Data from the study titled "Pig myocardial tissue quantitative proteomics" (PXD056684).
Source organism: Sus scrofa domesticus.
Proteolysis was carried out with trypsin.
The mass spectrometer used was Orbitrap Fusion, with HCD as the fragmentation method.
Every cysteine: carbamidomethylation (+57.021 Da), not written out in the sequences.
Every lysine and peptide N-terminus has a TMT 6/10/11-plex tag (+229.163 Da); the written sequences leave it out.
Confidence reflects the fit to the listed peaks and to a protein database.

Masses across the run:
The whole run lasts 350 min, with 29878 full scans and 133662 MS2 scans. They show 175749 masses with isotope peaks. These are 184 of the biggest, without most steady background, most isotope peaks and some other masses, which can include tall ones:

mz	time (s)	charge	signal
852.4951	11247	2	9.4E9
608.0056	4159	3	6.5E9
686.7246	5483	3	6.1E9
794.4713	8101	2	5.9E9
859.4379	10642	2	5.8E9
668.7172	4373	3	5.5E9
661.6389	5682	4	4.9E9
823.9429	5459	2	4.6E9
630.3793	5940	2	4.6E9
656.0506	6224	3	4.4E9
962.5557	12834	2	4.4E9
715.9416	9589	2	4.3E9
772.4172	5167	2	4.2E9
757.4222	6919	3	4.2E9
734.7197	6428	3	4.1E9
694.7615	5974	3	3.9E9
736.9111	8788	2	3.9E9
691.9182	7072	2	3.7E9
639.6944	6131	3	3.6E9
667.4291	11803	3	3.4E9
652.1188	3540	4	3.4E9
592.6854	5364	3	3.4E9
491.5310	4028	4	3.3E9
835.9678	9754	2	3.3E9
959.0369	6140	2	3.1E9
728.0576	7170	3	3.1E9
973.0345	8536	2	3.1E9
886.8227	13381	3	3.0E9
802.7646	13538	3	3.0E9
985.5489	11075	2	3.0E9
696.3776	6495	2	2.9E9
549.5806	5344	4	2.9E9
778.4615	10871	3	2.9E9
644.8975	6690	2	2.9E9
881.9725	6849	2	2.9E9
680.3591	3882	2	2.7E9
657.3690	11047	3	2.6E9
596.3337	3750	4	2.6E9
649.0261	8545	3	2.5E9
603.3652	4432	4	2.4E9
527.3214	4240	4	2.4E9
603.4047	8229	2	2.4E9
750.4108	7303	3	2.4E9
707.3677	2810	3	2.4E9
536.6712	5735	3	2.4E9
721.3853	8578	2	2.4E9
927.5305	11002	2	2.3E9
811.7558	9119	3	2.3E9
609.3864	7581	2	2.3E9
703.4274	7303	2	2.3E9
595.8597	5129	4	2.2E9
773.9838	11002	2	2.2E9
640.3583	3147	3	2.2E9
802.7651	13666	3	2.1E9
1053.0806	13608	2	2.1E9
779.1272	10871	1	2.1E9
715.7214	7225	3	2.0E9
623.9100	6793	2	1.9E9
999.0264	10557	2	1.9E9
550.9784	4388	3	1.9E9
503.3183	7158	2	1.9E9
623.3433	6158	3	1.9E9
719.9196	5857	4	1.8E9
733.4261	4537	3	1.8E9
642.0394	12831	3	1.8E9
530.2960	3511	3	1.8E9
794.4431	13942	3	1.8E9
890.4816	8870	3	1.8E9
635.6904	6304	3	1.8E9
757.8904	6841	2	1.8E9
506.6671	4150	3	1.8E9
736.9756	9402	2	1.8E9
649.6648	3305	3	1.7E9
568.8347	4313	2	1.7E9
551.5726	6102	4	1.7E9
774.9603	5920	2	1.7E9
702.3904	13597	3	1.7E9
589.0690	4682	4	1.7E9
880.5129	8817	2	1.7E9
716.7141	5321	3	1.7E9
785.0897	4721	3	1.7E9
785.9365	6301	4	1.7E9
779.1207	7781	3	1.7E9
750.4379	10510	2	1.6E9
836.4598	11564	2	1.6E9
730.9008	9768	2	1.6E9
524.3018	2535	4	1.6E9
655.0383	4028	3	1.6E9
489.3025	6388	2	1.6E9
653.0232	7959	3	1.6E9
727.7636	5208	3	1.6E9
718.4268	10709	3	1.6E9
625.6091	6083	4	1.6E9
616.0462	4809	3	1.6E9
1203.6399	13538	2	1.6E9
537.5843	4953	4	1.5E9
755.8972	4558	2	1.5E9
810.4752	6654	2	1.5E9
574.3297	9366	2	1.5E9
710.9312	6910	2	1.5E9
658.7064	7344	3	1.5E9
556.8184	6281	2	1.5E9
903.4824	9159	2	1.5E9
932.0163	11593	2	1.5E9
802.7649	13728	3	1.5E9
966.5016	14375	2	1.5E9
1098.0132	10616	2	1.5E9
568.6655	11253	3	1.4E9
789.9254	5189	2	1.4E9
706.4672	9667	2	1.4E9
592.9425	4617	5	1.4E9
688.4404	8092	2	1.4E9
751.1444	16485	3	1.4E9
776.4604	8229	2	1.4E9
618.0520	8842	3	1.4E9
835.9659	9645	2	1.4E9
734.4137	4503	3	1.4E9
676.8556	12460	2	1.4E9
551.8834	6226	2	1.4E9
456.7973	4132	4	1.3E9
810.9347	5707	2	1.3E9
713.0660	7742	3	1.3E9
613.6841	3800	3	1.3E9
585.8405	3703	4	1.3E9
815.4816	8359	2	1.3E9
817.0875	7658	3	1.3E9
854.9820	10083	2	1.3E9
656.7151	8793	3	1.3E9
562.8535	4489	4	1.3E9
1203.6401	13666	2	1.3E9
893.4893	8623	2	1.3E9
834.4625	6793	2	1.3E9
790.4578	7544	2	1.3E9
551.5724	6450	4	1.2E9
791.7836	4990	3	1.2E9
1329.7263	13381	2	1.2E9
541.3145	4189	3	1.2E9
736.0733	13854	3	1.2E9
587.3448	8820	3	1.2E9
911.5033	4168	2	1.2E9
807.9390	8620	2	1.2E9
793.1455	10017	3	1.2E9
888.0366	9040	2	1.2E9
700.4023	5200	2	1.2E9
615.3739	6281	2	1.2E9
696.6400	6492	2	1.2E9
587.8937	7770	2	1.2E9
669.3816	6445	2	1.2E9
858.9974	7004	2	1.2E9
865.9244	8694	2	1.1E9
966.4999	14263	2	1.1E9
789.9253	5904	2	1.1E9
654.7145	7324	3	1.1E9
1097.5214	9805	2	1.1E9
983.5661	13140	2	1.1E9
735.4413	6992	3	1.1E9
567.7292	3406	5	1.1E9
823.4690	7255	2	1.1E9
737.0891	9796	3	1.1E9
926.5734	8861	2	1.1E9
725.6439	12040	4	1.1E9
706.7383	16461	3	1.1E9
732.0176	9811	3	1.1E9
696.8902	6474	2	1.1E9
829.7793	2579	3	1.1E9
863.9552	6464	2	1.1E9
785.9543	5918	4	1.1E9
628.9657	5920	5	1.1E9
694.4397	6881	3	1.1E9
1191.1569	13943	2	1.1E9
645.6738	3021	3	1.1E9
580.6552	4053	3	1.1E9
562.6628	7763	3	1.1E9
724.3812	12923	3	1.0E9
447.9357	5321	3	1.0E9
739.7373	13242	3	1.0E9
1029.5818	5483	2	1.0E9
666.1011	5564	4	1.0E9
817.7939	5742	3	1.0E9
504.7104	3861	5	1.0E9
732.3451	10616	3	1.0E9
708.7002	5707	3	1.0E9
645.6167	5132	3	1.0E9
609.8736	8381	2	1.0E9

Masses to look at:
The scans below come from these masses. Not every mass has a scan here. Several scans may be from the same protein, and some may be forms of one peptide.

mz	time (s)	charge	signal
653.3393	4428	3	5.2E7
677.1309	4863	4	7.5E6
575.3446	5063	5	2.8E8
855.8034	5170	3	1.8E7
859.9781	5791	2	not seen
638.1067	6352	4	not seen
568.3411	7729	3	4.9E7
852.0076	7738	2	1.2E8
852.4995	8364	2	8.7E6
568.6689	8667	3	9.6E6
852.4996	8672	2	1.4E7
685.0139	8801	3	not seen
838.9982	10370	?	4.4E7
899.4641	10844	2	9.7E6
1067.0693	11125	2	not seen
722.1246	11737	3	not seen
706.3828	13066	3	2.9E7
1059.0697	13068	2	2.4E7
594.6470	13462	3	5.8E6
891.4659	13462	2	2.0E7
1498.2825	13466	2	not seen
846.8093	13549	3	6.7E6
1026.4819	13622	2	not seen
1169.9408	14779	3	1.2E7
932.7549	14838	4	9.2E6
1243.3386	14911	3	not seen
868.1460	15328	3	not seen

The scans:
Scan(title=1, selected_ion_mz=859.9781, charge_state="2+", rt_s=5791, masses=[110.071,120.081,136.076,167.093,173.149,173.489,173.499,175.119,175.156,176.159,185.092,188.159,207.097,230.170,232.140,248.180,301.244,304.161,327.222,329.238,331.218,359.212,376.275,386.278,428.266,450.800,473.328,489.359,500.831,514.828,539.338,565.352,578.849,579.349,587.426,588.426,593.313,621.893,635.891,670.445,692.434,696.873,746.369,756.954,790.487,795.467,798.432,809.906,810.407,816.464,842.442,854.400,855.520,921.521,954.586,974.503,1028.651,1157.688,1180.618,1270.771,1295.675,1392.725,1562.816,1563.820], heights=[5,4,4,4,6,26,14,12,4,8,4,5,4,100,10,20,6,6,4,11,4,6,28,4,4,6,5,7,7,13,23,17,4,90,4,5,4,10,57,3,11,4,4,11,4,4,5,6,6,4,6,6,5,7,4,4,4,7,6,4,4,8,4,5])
Proposed peptides:
1. PPPGGYGPIDYK, probability 0.70
From: NADH dehydrogenase [ubiquinone] 1 alpha subcomplex subunit 13 (A0A4X1U4M8), if the peptide is right
Fragment ions: 230.17 (tag ion); 376.28 (y1); 539.34 (y2); 1392.73 (y11); 921.52 (y6); 1180.62 (b10); 798.43 (b6); 327.22 (b1); 136.08 (Imm-Y); 696.87 (y11++); 1295.68 (y10)

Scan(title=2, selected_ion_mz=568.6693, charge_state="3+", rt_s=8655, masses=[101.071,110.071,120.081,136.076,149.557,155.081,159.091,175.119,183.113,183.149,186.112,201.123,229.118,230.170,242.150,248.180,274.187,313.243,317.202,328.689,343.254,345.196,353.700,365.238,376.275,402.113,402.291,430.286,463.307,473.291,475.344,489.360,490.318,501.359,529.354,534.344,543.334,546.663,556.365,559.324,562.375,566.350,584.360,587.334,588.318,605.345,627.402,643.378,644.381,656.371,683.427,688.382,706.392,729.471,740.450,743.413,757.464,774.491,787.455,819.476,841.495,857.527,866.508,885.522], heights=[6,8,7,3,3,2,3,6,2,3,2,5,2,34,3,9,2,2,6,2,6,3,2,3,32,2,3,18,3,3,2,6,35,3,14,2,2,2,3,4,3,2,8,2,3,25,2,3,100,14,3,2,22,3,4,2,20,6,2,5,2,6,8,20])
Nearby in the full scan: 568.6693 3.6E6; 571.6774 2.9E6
Proposed peptides:
1. SLVDLQLTN[Deamidated]NK, probability 0.99
From: Lumican (LUM, A0A8D1H059)
Fragment ions: 644.38 (b4); 490.32 (y2); 230.17 (tag ion); 376.28 (y1); 605.35 (y3); 706.39 (y4); 757.46 (b5); 885.52 (b6); 430.29 (b2); 529.35 (b3); 101.07 (Imm-Q); 317.20 (b1); 857.53 (a6); 819.48 (y5); 201.12 (internal DL-CO); 402.29 (a2); 473.29 (y2-NH3); 242.15 (internal LQ); 729.47 (a5); 501.36 (a3); 353.70 (y4++); 688.38 (y4-H2O); 587.33 (y3-H2O); 229.12 (internal DL)

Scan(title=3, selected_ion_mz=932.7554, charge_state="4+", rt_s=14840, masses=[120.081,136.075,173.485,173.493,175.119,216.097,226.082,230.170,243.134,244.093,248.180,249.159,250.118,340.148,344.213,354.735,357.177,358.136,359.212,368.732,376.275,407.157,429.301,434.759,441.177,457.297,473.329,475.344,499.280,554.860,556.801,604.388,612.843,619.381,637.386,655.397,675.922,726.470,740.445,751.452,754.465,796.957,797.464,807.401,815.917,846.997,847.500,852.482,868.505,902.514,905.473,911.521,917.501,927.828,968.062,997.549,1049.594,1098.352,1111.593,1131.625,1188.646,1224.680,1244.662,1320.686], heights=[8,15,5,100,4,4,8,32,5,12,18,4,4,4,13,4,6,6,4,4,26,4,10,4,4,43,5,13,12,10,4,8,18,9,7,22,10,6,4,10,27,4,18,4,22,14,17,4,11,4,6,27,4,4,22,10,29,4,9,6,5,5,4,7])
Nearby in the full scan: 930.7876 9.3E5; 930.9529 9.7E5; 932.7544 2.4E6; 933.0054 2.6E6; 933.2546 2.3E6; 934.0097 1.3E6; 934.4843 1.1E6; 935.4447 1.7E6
Proposed peptides:
1. NIPTVNENLENYYLEVNELEKFEVK, probability 0.99
From: Lumican (LUM, A0A8D1H059)
Fragment ions: 457.30 (b2); 230.17 (tag ion); 1049.59 (y13++); 754.47 (b5); 911.52 (y11++); 376.28 (y1); 655.40 (b4); 968.06 (y12++); 797.46 (y9++); 847.50 (y10++ isotope); 136.08 (Imm-Y); 847.00 (y10++); 475.34 (y2); 344.21 (b1); 244.09 (internal NE); 868.51 (b6); 751.45 (y4); 997.55 (b7); 429.30 (a2); 554.86 (y5++); 675.92 (y7++); 1111.59 (b8); 619.38 (y6++); 604.39 (y3); 120.08 (Imm-F); 226.08 (internal NE-H2O); 637.39 (b4-H2O); 357.18 (internal ENL); 358.14 (internal NEN); 726.47 (a5); 1224.68 (b9); 243.13 (internal LE); 441.18 (internal NYY); 902.51 (y11-H2O++); 216.10 (internal NE-CO); 740.45 (y8++); 407.16 (internal ENY)

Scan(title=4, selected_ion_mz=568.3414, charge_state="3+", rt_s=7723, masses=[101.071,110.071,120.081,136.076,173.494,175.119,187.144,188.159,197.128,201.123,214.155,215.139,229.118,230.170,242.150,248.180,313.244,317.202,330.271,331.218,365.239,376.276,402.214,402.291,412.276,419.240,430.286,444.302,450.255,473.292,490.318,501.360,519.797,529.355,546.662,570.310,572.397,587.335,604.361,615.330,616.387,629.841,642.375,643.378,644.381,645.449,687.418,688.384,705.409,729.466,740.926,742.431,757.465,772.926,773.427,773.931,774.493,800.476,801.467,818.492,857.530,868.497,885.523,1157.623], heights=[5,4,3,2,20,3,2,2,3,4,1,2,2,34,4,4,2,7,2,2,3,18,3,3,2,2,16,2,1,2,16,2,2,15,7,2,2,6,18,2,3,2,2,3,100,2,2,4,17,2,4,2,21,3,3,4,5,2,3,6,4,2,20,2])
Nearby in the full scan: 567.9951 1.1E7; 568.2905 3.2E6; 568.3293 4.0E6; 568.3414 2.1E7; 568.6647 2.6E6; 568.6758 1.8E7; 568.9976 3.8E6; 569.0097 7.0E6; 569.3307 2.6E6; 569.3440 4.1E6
Against scan 2, this peptide measures about 0.98 Da lighter. The peaks in common include that scan's b1, b2, b3, b4, b5, b6, y1 and y2. Shifted by that mass: scan 2's y3 to 604.36, y4 to 705.41, y5 to 818.49.
Proposed peptides:
1. SLVDLQLTNNK, probability 0.99
From: Lumican (LUM, A0A8D1H059)
Fragment ions: 644.38 (b4); 230.17 (tag ion); 757.47 (b5); 885.52 (b6); 376.28 (y1); 604.36 (y3); 705.41 (y4); 490.32 (y2); 430.29 (b2); 529.36 (b3); 317.20 (b1); 587.34 (y3-NH3); 818.49 (y5); 101.07 (Imm-Q); 857.53 (a6); 688.38 (y4-NH3); 201.12 (internal DL-CO); 242.15 (internal LQ); 616.39 (a4); 197.13 (internal LT-H2O); 801.47 (y5-NH3); 402.29 (a2); 501.36 (a3); 473.29 (y2-NH3); 187.14 (internal LT-CO); 729.47 (a5); 215.14 (internal LT); 229.12 (internal DL); 412.28 (b2-H2O); 800.48 (y5-H2O); 868.50 (b6-NH3); 214.16 (internal LQ-CO)

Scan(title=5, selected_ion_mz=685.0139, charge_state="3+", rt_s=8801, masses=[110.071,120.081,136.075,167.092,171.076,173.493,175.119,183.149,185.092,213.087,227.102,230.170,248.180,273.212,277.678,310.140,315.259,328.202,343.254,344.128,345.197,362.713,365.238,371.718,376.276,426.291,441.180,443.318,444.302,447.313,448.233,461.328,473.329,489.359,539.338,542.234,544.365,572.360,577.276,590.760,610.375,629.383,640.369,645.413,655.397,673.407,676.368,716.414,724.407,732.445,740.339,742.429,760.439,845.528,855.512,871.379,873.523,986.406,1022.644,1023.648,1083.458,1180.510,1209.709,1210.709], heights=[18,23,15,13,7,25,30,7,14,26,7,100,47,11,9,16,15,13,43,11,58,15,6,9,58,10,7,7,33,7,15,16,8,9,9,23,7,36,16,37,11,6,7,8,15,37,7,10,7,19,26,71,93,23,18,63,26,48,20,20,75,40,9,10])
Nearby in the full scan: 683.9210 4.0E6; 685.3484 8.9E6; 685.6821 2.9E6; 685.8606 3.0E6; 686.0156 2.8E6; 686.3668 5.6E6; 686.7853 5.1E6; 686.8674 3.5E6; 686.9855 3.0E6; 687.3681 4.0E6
Proposed peptides:
1. ITQTSLPPDMYECLR, probability 0.99
From: Lumican (LUM, A0A8D1H059)
Fragment ions: 230.17 (tag ion); 760.44 (b5); 1083.46 (y8); 742.43 (b5-H2O); 871.38 (y6); 986.41 (y7); 343.25 (b1); 1180.51 (y9); 673.41 (b4); 590.76 (y9++); 572.36 (b3); 444.30 (b2); 175.12 (y1); 873.52 (b6); 213.09 (internal PD); 740.34 (y5); 542.23 (y8++); 845.53 (a6); 732.45 (a5); 855.51 (b6-H2O); 577.28 (y4); 310.14 (internal PPD); 136.08 (Imm-Y); 448.23 (y3); 655.40 (b4-H2O); 315.26 (a1); 185.09 (internal PD-CO); 344.13 (internal PDM); 426.29 (b2-H2O); 645.41 (a4); 441.18 (internal PPDM); 544.37 (a3)

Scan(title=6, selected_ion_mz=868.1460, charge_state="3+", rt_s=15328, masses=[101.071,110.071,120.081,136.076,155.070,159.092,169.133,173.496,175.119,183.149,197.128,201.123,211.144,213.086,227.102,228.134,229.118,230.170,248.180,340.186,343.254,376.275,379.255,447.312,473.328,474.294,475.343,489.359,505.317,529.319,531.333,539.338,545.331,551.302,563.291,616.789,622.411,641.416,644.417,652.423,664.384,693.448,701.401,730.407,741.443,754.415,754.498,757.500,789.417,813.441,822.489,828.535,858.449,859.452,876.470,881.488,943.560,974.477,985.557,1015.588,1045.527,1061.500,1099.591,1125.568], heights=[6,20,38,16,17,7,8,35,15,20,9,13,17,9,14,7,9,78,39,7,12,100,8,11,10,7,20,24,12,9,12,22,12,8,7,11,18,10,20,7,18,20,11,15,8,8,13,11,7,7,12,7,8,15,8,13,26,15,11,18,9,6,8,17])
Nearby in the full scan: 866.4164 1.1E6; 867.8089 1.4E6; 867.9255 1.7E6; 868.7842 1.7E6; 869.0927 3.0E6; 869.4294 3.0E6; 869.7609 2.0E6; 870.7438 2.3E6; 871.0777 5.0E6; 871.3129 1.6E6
Proposed peptides: none found
A peptide near this m/z would explain some peaks: TTVLLADINDFSTVNDIYK/3 at m/z 867.48, with 376.28 (y1); 531.33 (b3); 539.34 (y2); 644.42 (b4); 652.42 (y3); 757.50 (b5); 828.54 (b6); 881.49 (y5); 943.56 (b7)

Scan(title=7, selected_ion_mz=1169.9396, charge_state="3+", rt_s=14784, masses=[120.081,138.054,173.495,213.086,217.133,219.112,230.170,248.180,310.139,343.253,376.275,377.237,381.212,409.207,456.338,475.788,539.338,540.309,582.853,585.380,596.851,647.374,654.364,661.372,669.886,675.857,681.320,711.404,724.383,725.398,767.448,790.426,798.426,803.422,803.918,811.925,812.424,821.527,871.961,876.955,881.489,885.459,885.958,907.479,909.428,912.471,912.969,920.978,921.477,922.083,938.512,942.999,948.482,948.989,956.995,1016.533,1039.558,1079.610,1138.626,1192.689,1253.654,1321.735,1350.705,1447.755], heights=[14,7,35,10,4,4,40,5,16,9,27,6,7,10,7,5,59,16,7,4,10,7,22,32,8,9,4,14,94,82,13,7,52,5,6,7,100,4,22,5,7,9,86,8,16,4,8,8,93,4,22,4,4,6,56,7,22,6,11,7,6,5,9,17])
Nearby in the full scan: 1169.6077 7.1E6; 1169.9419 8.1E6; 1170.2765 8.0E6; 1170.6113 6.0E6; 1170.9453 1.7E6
Proposed peptides: unassigned

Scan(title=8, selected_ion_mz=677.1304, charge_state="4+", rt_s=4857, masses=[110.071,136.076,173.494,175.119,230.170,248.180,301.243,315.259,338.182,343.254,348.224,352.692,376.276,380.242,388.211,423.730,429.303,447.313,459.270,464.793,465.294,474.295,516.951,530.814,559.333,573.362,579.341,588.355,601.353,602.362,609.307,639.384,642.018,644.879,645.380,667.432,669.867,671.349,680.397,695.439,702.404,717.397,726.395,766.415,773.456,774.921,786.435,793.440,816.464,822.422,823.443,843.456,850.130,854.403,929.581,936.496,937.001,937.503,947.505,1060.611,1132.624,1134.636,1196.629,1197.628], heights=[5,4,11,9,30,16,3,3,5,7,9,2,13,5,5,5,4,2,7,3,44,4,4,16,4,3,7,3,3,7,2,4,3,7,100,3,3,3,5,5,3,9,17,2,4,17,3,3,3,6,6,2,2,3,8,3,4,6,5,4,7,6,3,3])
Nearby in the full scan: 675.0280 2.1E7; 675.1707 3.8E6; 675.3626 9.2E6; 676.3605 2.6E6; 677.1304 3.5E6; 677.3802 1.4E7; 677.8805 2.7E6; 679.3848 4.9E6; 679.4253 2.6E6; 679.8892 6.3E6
Proposed peptides:
1. VKQDMPPPGGYGPIDYKR, probability 0.90
From: NADH dehydrogenase [ubiquinone] 1 alpha subcomplex subunit 13 (A0A4X1U4M8)
Fragment ions: 465.29 (b4++); 230.17 (tag ion); 726.40 (y11++); 774.92 (y12++); 530.81 (b5++); 348.22 (y3++); 717.40 (y11-H2O++); 175.12 (y1); 929.58 (b4); 579.34 (b6++); 823.44 (y13++); 695.44 (y3); 136.08 (Imm-Y); 516.95 (y12+++); 793.44 (y4-NH3); 601.35 (internal KQD); 301.24 (a1); 766.42 (y12-NH3++); 843.46 (b12++)

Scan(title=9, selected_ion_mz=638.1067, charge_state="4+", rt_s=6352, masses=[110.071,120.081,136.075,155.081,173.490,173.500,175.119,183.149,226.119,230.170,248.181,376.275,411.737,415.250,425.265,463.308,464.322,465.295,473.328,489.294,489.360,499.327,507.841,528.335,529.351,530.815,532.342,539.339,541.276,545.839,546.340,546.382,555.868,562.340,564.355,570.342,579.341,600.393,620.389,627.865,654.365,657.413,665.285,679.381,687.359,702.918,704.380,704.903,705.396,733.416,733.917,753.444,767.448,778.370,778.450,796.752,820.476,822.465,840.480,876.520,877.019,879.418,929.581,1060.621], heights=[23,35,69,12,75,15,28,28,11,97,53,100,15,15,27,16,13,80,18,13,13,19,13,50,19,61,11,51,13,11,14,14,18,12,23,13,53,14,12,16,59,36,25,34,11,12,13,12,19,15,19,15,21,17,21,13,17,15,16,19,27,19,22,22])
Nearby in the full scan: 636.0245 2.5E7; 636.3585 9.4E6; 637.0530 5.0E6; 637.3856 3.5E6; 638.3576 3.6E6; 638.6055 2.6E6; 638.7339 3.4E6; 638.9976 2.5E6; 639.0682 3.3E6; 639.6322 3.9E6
Relative to scan 8, this peptide measures about 156.09 Da lighter. Shared peaks include scan 8's b4, b4++, b5++ and b6++. Shifted by that mass: scan 8's y3 to 539.34 (y2 here).
Proposed peptides:
1. VKQDMPPPGGYGPIDYK, probability 0.99
From: NADH dehydrogenase [ubiquinone] 1 alpha subcomplex subunit 13 (A0A4X1U4M8)
Fragment ions: 376.28 (y1); 230.17 (tag ion); 465.30 (b4++); 136.08 (Imm-Y); 530.82 (b5++); 654.37 (y3); 579.34 (b6++); 539.34 (y2); 929.58 (b4); 1060.62 (b5); 767.45 (y4); 733.92 (b10++ isotope); 627.87 (b7++); 733.42 (b10++); 704.90 (b9++)
Further peaks fit a co-eluting peptide: SVIAGYNTTLCCAVR/3 at m/z 638.66, with 175.12 (y1); 529.35 (b3); 600.39 (b4); 657.41 (b5); 665.29 (y5); 778.37 (y6); 820.48 (b6); 879.42 (y7)

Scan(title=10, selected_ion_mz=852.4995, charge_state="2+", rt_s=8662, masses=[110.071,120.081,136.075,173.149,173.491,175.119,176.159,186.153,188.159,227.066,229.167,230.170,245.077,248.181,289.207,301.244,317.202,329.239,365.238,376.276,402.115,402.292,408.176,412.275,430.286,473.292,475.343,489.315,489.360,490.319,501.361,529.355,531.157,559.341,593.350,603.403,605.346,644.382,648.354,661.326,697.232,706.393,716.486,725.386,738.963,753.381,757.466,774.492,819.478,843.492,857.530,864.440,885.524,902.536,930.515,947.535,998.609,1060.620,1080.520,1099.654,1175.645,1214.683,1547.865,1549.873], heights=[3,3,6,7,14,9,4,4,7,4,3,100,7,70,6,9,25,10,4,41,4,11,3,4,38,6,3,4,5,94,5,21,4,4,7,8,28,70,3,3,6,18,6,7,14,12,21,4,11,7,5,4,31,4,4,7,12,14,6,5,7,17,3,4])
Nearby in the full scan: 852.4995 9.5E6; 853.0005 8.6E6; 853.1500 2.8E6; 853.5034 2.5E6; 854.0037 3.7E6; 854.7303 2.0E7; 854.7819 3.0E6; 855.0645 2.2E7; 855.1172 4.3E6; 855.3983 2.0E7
The same neutral mass as scan 2, in a different charge state and at about the same time. Recurring here: that scan's b4, b5, b6, y1, y2, y3, y4 and y5.
Proposed peptides:
1. SLVDLQLTN[Deamidated]NK, probability 0.99
From: Lumican (LUM, A0A8D1H059)
Fragment ions: 230.17 (tag ion); 490.32 (y2); 644.38 (b4); 376.28 (y1); 430.29 (b2); 885.52 (b6); 605.35 (y3); 317.20 (b1); 757.47 (b5); 529.36 (b3); 706.39 (y4); 1214.68 (b9); 1060.62 (y7); 998.61 (b7); 819.48 (y5); 402.29 (a2); 1175.65 (y8); 947.54 (y6); 843.49 (precursor-H2O++); 289.21 (a1); 473.29 (y2-NH3); 1099.65 (b8); 501.36 (a3); 857.53 (a6); 930.52 (y6-NH3); 412.28 (b2-H2O)

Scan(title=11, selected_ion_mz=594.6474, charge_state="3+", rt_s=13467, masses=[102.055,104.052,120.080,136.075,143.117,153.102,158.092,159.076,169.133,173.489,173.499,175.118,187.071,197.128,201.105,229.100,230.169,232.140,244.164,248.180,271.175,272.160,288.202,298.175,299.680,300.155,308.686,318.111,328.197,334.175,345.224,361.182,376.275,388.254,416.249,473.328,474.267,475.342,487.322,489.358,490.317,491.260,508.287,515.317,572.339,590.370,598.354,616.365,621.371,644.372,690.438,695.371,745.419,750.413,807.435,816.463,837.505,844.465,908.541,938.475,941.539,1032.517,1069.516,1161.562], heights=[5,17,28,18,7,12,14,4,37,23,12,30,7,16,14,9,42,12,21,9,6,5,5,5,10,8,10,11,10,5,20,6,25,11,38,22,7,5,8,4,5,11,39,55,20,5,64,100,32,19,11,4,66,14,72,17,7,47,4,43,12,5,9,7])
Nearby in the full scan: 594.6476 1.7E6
Proposed peptides:
1. WVTPMMGELYGLR, probability 0.99
From: NADH dehydrogenase [ubiquinone] 1 alpha subcomplex subunit 13 (A0A4X1U4M8)
Fragment ions: 616.37 (b3); 807.44 (y7); 598.35 (b3-H2O); 515.32 (b2); 844.47 (b5); 938.48 (y8); 230.17 (tag ion); 508.29 (y4); 416.25 (b1); 621.37 (y5); 175.12 (y1); 345.22 (y3); 136.08 (Imm-Y); 816.46 (a5); 104.05 (Imm-M); 750.41 (y6); 201.11 (internal PM-CO); 158.09 (y1-NH3); 491.26 (y4-NH3); 318.11 (internal MGE); 388.25 (a1); 328.20 (y3-NH3); 229.10 (internal PM); 1069.52 (y9); 300.16 (internal GEL); 487.32 (a2); 187.07 (internal GE); 1161.56 (b8); 271.18 (y2-NH3); 298.18 (internal VTP); 334.18 (internal LYG); 102.06 (Imm-E); 1032.52 (b7); 288.20 (y2); 159.08 (internal GE-CO)

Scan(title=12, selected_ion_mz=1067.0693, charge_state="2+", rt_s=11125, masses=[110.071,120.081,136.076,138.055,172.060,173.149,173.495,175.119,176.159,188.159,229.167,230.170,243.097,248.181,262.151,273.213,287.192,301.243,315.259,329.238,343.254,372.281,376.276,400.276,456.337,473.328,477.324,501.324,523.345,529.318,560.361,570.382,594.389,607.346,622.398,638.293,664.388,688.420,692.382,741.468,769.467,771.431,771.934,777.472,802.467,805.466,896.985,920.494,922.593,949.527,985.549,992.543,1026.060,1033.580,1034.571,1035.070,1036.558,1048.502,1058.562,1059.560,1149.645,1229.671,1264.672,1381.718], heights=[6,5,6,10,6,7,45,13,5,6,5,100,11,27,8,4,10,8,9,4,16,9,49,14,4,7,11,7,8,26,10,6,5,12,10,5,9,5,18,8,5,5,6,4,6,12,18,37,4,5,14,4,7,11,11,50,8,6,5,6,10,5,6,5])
Proposed peptides:
1. GLEYLDLSFNQM[Oxidation]TK, probability 0.99
From: Lumican (LUM, A0A8D1H059)
Fragment ions: 230.17 (tag ion); 1035.07 (precursor-CH4SO++); 376.28 (y1); 920.49 (b6); 529.32 (b3); 692.38 (b4); 400.28 (b2); 805.47 (b5); 477.32 (y2); 1033.58 (b7); 560.36 (y3-CH4SO); 1149.65 (y8-CH4SO); 287.19 (b1); 664.39 (a4); 372.28 (a2); 1036.56 (y7-CH4SO); 501.32 (a3); 802.47 (y5-CH4SO); 136.08 (Imm-Y); 1264.67 (y9-CH4SO); 949.53 (y6-CH4SO); 1058.56 (precursor-NH3++); 1381.72 (b10); 688.42 (y4-CH4SO); 120.08 (Imm-F); 777.47 (a5)

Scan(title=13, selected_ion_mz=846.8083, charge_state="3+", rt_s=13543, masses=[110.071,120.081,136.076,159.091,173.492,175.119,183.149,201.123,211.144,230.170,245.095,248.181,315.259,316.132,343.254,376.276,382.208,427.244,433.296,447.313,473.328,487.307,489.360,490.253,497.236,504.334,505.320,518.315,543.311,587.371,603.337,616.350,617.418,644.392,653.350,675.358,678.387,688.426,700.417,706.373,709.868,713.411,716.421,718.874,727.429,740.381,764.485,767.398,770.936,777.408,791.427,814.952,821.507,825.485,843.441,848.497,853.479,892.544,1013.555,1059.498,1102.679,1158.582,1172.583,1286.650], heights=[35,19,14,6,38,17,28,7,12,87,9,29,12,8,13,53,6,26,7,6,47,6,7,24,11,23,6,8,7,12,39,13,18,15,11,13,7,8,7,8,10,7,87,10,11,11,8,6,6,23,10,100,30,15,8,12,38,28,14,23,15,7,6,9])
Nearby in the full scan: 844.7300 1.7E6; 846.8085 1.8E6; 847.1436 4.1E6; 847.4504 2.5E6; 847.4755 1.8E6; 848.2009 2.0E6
Proposed peptides:
1. MELLHPLGNDSPIAGFLQK, probability 0.99
From: Methylmalonyl-CoA epimerase, mitochondrial (MCEE, A0A8D0QR09)
Fragment ions: 716.42 (b4); 230.17 (tag ion); 376.28 (y1); 603.34 (b3); 853.48 (b5); 110.07 (Imm-H); 821.51 (y5); 892.54 (y6); 183.15 (internal PL-CO); 427.24 (b5++); 490.25 (b2); 504.33 (y2); 120.08 (Imm-F); 617.42 (y3); 1102.68 (y8); 825.49 (a5); 675.36 (b10++); 211.14 (internal PL); 497.24 (internal PLGND); 709.87 (b11-H2O++); 718.87 (b11++); 688.43 (a4); 764.49 (y4); 382.21 (internal PLGN); 487.31 (y2-NH3); 767.40 (b12++)

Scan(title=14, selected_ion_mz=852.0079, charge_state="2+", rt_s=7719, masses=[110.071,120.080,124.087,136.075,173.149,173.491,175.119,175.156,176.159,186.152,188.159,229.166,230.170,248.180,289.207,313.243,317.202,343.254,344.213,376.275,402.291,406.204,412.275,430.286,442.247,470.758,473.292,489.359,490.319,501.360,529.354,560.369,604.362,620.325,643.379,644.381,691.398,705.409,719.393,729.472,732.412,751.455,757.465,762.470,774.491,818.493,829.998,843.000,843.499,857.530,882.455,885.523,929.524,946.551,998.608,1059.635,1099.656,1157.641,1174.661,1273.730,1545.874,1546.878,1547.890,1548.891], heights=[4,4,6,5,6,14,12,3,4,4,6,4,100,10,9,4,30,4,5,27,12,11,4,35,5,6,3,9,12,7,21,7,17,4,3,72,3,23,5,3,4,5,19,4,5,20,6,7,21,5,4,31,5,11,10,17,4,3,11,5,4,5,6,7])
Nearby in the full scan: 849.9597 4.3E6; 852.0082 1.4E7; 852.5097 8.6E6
The same neutral mass as scan 4, at another charge and at about the same time. Shared peaks include scan 4's b4, b5, b6, y1, y2, y3, y4 and y5.
Proposed peptides:
1. SLVDLQLTNNK, probability 0.99
From: Lumican (LUM, A0A8D1H059)
Fragment ions: 230.17 (tag ion); 644.38 (b4); 430.29 (b2); 885.52 (b6); 317.20 (b1); 376.28 (y1); 705.41 (y4); 529.35 (b3); 843.50 (precursor-NH3++); 818.49 (y5); 757.47 (b5); 1059.64 (y7); 604.36 (y3); 490.32 (y2); 402.29 (a2); 1174.66 (y8); 946.55 (y6); 998.61 (b7); 289.21 (a1); 843.00 (precursor-H2O++); 501.36 (a3); 929.52 (y6-NH3); 857.53 (a6); 1273.73 (y9); 1099.66 (b8); 412.28 (b2-H2O); 1157.64 (y8-NH3); 473.29 (y2-NH3); 729.47 (a5)

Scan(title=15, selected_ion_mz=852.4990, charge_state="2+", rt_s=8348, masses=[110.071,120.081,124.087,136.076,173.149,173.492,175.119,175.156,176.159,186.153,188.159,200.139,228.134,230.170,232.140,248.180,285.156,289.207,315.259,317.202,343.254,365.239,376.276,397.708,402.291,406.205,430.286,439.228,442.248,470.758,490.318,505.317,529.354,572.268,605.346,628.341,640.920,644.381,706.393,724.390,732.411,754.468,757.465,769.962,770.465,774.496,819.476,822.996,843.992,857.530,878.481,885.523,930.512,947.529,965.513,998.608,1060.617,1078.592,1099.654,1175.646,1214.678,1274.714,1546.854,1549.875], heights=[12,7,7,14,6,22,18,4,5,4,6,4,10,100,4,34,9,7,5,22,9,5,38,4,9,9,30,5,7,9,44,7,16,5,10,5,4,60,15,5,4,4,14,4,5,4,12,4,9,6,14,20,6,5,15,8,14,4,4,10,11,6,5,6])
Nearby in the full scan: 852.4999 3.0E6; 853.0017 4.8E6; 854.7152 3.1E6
Same precursor as scan 10, but 5 min earlier. The peaks in common include scan 10's y1, y2, y3, y4, y5, y6, y7 and y8.
Proposed peptides:
1. SLVDLQLTN[Deamidated]NK, probability 0.99
From: Lumican (LUM, A0A8D1H059)
Fragment ions: 230.17 (tag ion); 644.38 (b4); 490.32 (y2); 376.28 (y1); 430.29 (b2); 317.20 (b1); 885.52 (b6); 529.35 (b3); 706.39 (y4); 757.47 (b5); 1060.62 (y7); 819.48 (y5); 1214.68 (b9); 1175.65 (y8); 605.35 (y3); 402.29 (a2); 843.99 (precursor-NH3++); 998.61 (b7); 289.21 (a1); 1274.71 (y9); 930.51 (y6-NH3); 857.53 (a6); 947.53 (y6); 1099.65 (b8)

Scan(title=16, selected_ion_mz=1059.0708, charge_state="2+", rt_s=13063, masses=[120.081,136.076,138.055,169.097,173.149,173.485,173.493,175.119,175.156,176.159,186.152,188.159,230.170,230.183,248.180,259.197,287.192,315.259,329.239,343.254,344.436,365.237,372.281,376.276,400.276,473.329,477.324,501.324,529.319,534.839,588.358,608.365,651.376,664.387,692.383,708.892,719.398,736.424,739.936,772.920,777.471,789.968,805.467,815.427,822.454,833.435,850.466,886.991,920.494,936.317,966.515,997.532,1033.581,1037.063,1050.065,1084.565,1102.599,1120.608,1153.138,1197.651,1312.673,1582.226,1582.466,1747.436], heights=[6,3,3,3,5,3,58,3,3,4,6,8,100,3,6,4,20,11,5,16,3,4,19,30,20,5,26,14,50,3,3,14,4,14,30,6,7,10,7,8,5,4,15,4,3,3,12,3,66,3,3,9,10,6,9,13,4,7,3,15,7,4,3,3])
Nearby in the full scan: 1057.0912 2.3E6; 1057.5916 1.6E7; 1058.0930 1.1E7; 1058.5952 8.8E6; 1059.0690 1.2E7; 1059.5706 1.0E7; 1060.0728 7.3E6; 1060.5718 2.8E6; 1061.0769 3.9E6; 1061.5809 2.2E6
Against scan 12, this peptide measures about 16.00 Da lighter. Recurring here: that scan's b2, b3, b4, b5, b6, b7, y1 and y2.
Proposed peptides:
1. GLEYLDLSFNQMTK, probability 0.99
From: Lumican (LUM, A0A8D1H059)
Fragment ions: 230.17 (tag ion); 920.49 (b6); 529.32 (b3); 376.28 (y1); 692.38 (b4); 477.32 (y2); 400.28 (b2); 287.19 (b1); 372.28 (a2); 1197.65 (y8); 805.47 (b5); 608.37 (y3); 501.32 (a3); 664.39 (a4); 1084.57 (y7); 850.47 (y5); 736.42 (y4); 1033.58 (b7); 1050.07 (precursor-H2O++); 997.53 (y6); 1120.61 (b8); 719.40 (y4-NH3); 1312.67 (y9); 120.08 (Imm-F); 777.47 (a5); 1102.60 (b8-H2O); 259.20 (a1); 136.08 (Imm-Y); 833.44 (y5-NH3)

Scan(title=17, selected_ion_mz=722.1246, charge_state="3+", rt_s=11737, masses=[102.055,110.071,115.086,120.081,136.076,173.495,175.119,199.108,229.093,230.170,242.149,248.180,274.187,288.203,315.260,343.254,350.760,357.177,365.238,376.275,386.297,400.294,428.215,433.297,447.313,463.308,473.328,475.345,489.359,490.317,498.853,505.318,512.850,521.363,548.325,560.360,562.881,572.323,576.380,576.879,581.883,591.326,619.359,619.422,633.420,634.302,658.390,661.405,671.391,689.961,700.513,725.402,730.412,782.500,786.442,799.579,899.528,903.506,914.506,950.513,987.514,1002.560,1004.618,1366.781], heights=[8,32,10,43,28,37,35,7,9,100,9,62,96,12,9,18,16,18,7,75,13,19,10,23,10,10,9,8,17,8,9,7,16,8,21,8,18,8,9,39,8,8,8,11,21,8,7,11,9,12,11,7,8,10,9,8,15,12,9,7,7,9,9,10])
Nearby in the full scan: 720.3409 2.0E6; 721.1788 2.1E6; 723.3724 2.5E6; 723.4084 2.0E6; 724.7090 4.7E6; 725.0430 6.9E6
Proposed peptides:
1. IKVPQQILQGLVDVR, probability 0.99
From: Monoacylglycerol lipase ABHD6 (ABHD6, A0A8D0TUI7)
Fragment ions: 230.17 (tag ion); 274.19 (y2); 576.88 (b6++); 175.12 (y1); 633.42 (b7++); 400.29 (b3++); 343.25 (b1); 350.76 (b2++); 512.85 (b5++); 899.53 (y8); 689.96 (b8++); 700.51 (b2); 782.50 (b10++); 786.44 (y7); 315.26 (a1); 799.58 (b3); 658.39 (y6)

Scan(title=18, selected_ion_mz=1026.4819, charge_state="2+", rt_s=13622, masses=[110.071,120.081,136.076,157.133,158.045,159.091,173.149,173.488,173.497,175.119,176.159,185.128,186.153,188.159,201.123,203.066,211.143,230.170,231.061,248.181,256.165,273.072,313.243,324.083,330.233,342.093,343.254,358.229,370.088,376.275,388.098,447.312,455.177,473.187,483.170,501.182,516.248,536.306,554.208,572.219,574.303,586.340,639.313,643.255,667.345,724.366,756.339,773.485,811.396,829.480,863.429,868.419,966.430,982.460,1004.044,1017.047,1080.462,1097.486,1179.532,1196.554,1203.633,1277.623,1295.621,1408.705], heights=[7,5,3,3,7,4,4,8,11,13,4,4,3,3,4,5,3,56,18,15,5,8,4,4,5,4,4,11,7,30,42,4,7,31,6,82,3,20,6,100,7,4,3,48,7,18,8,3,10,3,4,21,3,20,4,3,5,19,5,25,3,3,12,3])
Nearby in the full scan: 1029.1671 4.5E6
Proposed peptides: no reliable match

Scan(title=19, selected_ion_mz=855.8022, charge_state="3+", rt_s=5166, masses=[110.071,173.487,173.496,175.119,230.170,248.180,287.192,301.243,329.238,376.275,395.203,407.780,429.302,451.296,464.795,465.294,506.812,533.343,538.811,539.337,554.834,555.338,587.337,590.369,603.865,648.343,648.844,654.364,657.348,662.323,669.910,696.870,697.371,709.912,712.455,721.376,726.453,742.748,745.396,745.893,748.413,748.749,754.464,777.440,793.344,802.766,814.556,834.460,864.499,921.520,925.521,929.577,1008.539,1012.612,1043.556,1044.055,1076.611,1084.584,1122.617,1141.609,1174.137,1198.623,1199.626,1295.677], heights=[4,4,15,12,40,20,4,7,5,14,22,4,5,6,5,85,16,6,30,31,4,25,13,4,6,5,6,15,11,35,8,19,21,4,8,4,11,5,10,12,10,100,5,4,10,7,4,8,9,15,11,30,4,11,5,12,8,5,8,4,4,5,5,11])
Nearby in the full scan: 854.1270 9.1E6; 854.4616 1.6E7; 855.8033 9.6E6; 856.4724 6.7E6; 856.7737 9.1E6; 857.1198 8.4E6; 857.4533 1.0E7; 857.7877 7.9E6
Against scan 9, this peptide measures about 15.99 Da heavier. The peaks in common include that scan's b4, b4++, y1, y2 and y3. Shifted by that mass, divided by the ion's charge: that scan's b5 to 1076.61, b5++ to 538.81, b6++ to 587.34.
Proposed peptides:
1. VKQDM[Oxidation]PPPGGYGPIDYK, probability 0.99
From: NADH dehydrogenase [ubiquinone] 1 alpha subcomplex subunit 13 (A0A4X1U4M8)
Fragment ions: 465.29 (b4++); 230.17 (tag ion); 539.34 (y2); 929.58 (b4); 538.81 (b5++); 697.37 (y11++ isotope); 696.87 (y11++); 654.36 (y3); 921.52 (y6); 376.28 (y1); 587.34 (b6++); 745.89 (y12++ isotope); 1012.61 (b5-CH4SO); 1295.68 (y10); 745.40 (y12++); 864.50 (y5); 1076.61 (b5); 301.24 (a1); 648.84 (y10++ isotope); 648.34 (y10++); 1199.63 (y9 isotope); 1198.62 (y9); 329.24 (b1); 1084.58 (y7); 407.78 (b3++); 1141.61 (y8); 814.56 (b3)

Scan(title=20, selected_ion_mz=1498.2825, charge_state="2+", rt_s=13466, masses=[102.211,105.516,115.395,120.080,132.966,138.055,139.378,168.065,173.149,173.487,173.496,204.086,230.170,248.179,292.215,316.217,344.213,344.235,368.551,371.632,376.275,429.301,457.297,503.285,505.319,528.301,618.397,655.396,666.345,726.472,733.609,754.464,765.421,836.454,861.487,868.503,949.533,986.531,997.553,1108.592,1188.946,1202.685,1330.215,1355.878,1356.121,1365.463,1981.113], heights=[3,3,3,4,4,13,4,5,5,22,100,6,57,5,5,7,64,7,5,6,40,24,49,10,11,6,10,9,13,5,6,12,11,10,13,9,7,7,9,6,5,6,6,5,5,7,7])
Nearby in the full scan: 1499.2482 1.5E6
Relative to scan 3, this peptide measures about 732.44 Da lighter. Shared peaks include scan 3's b1, b2, b4, b5, b6, b7 and y1.
Proposed peptides:
1. NIPTVNENLENYYLEVNELEK, probability 0.99
From: Lumican (LUM, A0A8D1H059)
Fragment ions: 344.21 (b1); 230.17 (tag ion); 457.30 (b2); 376.28 (y1); 429.30 (a2); 861.49 (y5); 754.46 (b5); 505.32 (y2); 618.40 (y3); 997.55 (b7); 868.50 (b6); 655.40 (b4); 316.22 (a1); 1202.69 (y8); 726.47 (a5)

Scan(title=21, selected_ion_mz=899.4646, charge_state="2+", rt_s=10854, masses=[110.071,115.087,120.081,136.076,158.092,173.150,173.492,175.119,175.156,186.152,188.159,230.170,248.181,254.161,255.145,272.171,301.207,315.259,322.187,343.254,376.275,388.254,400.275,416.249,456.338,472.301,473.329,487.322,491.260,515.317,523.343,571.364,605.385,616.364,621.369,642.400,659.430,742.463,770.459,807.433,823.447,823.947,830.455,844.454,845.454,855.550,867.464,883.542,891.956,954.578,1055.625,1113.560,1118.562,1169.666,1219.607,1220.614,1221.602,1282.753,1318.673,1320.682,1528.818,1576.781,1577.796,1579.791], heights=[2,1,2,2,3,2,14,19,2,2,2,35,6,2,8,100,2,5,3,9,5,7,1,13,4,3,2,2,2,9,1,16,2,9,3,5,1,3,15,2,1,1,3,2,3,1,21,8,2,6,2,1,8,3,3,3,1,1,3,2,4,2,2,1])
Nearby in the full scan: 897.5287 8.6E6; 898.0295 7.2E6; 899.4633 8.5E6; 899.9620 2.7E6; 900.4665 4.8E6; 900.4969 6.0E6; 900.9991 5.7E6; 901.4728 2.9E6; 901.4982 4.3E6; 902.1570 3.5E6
Compared with scan 11, the neutral mass is about 15.99 Da heavier. The peaks in common include that scan's b1, b2, b3, b5, y1, y5 and y7.
Proposed peptides:
1. WVTPMM[Oxidation]GELYGLR, probability 0.90
2. WVTPM[Oxidation]MGELYGLR, probability 0.10
The doubt is over which residue is modified.
From: NADH dehydrogenase [ubiquinone] 1 alpha subcomplex subunit 13 (A0A4X1U4M8)
Fragment ions (best match): 230.17 (tag ion); 867.46 (precursor-CH4SO++); 175.12 (y1); 416.25 (b1); 515.32 (b2); 616.36 (b3); 1118.56 (y10-CH4SO); 388.25 (a1); 158.09 (y1-NH3); 1220.61 (y11-CH4SO isotope); 621.37 (y5); 1318.67 (y12-CH4SO); 1219.61 (y11-CH4SO); 136.08 (Imm-Y); 487.32 (a2); 844.45 (b5); 807.43 (y7); 491.26 (y4-NH3); 1113.56 (b8-CH4SO)

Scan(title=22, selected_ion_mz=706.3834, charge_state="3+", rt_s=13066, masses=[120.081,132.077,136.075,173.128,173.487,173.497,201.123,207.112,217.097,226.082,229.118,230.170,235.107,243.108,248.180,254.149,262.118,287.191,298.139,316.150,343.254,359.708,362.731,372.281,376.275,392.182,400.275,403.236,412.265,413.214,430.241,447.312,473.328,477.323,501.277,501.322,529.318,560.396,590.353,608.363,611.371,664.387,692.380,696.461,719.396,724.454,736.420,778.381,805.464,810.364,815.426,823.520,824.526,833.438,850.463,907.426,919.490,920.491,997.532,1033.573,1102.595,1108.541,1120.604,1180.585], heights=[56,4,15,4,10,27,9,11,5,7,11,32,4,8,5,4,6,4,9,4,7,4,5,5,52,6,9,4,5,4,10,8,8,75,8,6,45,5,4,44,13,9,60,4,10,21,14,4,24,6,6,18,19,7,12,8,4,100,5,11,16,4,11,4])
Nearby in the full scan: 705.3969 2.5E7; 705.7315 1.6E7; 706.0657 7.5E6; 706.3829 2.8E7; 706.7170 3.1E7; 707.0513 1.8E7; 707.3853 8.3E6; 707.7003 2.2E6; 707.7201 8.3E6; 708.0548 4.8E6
Same neutral mass as scan 16, at another charge and at about the same time. Shared peaks include scan 16's b7, b8, y1, y2, y3, y4, y5 and y6.
Proposed peptides:
1. GLEYLDLSFNQMTK, probability 0.99
From: Lumican (LUM, A0A8D1H059)
Fragment ions: 920.49 (b6); 477.32 (y2); 692.38 (b4); 120.08 (Imm-F); 376.28 (y1); 529.32 (b3); 608.36 (y3); 230.17 (tag ion); 805.46 (b5); 1102.60 (b8-H2O); 136.08 (Imm-Y); 736.42 (y4); 850.46 (y5); 207.11 (internal SF-CO); 1120.60 (b8); 229.12 (internal LD); 1033.57 (b7); 719.40 (y4-NH3); 664.39 (a4); 400.28 (b2); 298.14 (internal DLS-H2O); 201.12 (internal LS); 243.11 (internal NQ); 833.44 (y5-NH3); 501.32 (a3); 262.12 (internal FN); 392.18 (internal YLD); 997.53 (y6); 372.28 (a2); 217.10 (internal SF-H2O); 590.35 (y3-H2O); 316.15 (internal DLS); 173.13 (internal LS-CO); 359.71 (y4-H2O++); 235.11 (internal SF); 287.19 (b1)

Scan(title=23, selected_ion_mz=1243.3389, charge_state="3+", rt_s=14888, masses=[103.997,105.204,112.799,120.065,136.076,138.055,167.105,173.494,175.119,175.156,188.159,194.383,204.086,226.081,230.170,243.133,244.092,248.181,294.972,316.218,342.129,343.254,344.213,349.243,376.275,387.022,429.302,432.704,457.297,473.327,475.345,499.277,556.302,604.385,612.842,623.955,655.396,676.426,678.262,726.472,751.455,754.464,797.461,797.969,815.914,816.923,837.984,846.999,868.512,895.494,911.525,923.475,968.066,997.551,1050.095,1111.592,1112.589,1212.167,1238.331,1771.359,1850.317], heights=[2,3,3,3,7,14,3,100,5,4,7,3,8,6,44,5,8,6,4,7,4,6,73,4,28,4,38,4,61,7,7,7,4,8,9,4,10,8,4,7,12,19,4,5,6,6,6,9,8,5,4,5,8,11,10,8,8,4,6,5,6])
Same neutral mass as scan 3, in a different charge state. Shared peaks include scan 3's y1, y2, y3, y4, y9++, y10++, y11++ and y12++.
Proposed peptides:
1. NIPTVNENLENYYLEVNELEKFEVK, probability 0.99
From: Lumican (LUM, A0A8D1H059)
Fragment ions: 344.21 (b1); 457.30 (b2); 230.17 (tag ion); 429.30 (a2); 376.28 (y1); 754.46 (b5); 751.46 (y4); 997.55 (b7); 655.40 (b4); 847.00 (y10++); 244.09 (internal NE); 1112.59 (b8 isotope); 604.39 (y3); 868.51 (b6); 968.07 (y12++); 1111.59 (b8); 316.22 (a1); 475.35 (y2); 136.08 (Imm-Y); 726.47 (a5); 226.08 (internal NE-H2O); 243.13 (internal LE); 797.97 (y9++ isotope); 797.46 (y9++); 911.53 (y11++)

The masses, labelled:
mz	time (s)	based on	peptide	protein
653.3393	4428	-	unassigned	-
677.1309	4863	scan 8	VKQDMPPPGGYGPIDYKR	NADH dehydrogenase [ubiquinone] 1 alpha subcomplex subunit 13 (A0A4X1U4M8)
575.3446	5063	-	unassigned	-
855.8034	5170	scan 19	VKQDM[Oxidation]PPPGGYGPIDYK	NADH dehydrogenase [ubiquinone] 1 alpha subcomplex subunit 13 (A0A4X1U4M8)
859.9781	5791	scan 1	PPPGGYGPIDYK (uncertain)	NADH dehydrogenase [ubiquinone] 1 alpha subcomplex subunit 13 (A0A4X1U4M8), if the peptide is right
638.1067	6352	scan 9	VKQDMPPPGGYGPIDYK	NADH dehydrogenase [ubiquinone] 1 alpha subcomplex subunit 13 (A0A4X1U4M8)
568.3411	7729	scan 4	SLVDLQLTNNK	LUM
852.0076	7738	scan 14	SLVDLQLTNNK	LUM
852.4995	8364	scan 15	SLVDLQLTN[Deamidated]NK	LUM
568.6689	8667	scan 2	SLVDLQLTN[Deamidated]NK	LUM
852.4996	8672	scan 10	SLVDLQLTN[Deamidated]NK	LUM
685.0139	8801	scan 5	ITQTSLPPDMYECLR	LUM
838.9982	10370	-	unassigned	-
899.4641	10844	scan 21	WVTPMM[Oxidation]GELYGLR (site uncertain)	NADH dehydrogenase [ubiquinone] 1 alpha subcomplex subunit 13 (A0A4X1U4M8)
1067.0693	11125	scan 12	GLEYLDLSFNQM[Oxidation]TK	LUM
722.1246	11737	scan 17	IKVPQQILQGLVDVR	ABHD6
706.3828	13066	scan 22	GLEYLDLSFNQMTK	LUM
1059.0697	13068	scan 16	GLEYLDLSFNQMTK	LUM
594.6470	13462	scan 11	WVTPMMGELYGLR	NADH dehydrogenase [ubiquinone] 1 alpha subcomplex subunit 13 (A0A4X1U4M8)
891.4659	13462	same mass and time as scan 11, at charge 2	WVTPMMGELYGLR	NADH dehydrogenase [ubiquinone] 1 alpha subcomplex subunit 13 (A0A4X1U4M8)
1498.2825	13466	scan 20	NIPTVNENLENYYLEVNELEK	LUM
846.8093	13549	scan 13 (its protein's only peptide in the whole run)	MELLHPLGNDSPIAGFLQK	MCEE (rests on one peptide)
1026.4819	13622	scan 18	unassigned	-
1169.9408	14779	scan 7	unassigned	-
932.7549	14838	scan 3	NIPTVNENLENYYLEVNELEKFEVK	LUM
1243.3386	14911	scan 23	NIPTVNENLENYYLEVNELEKFEVK	LUM
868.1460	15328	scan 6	unassigned	-

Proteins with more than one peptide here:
- Scans 2, 3, 4, 5, 10, 12, 14, 15, 16, 20, 22 and 23: 5 peptides of Lumican (LUM, A0A8D1H059). These scans cover residues 150-160, 197-210, 280-304 and 328-342 of its 350 residues.
- Scans 8, 9, 11, 19 and 21: 3 peptides of NADH dehydrogenase [ubiquinone] 1 alpha subcomplex subunit 13 (A0A4X1U4M8). These scans cover residues 21-38 and 131-143 of its 159 residues. Scan 1 may belong here too.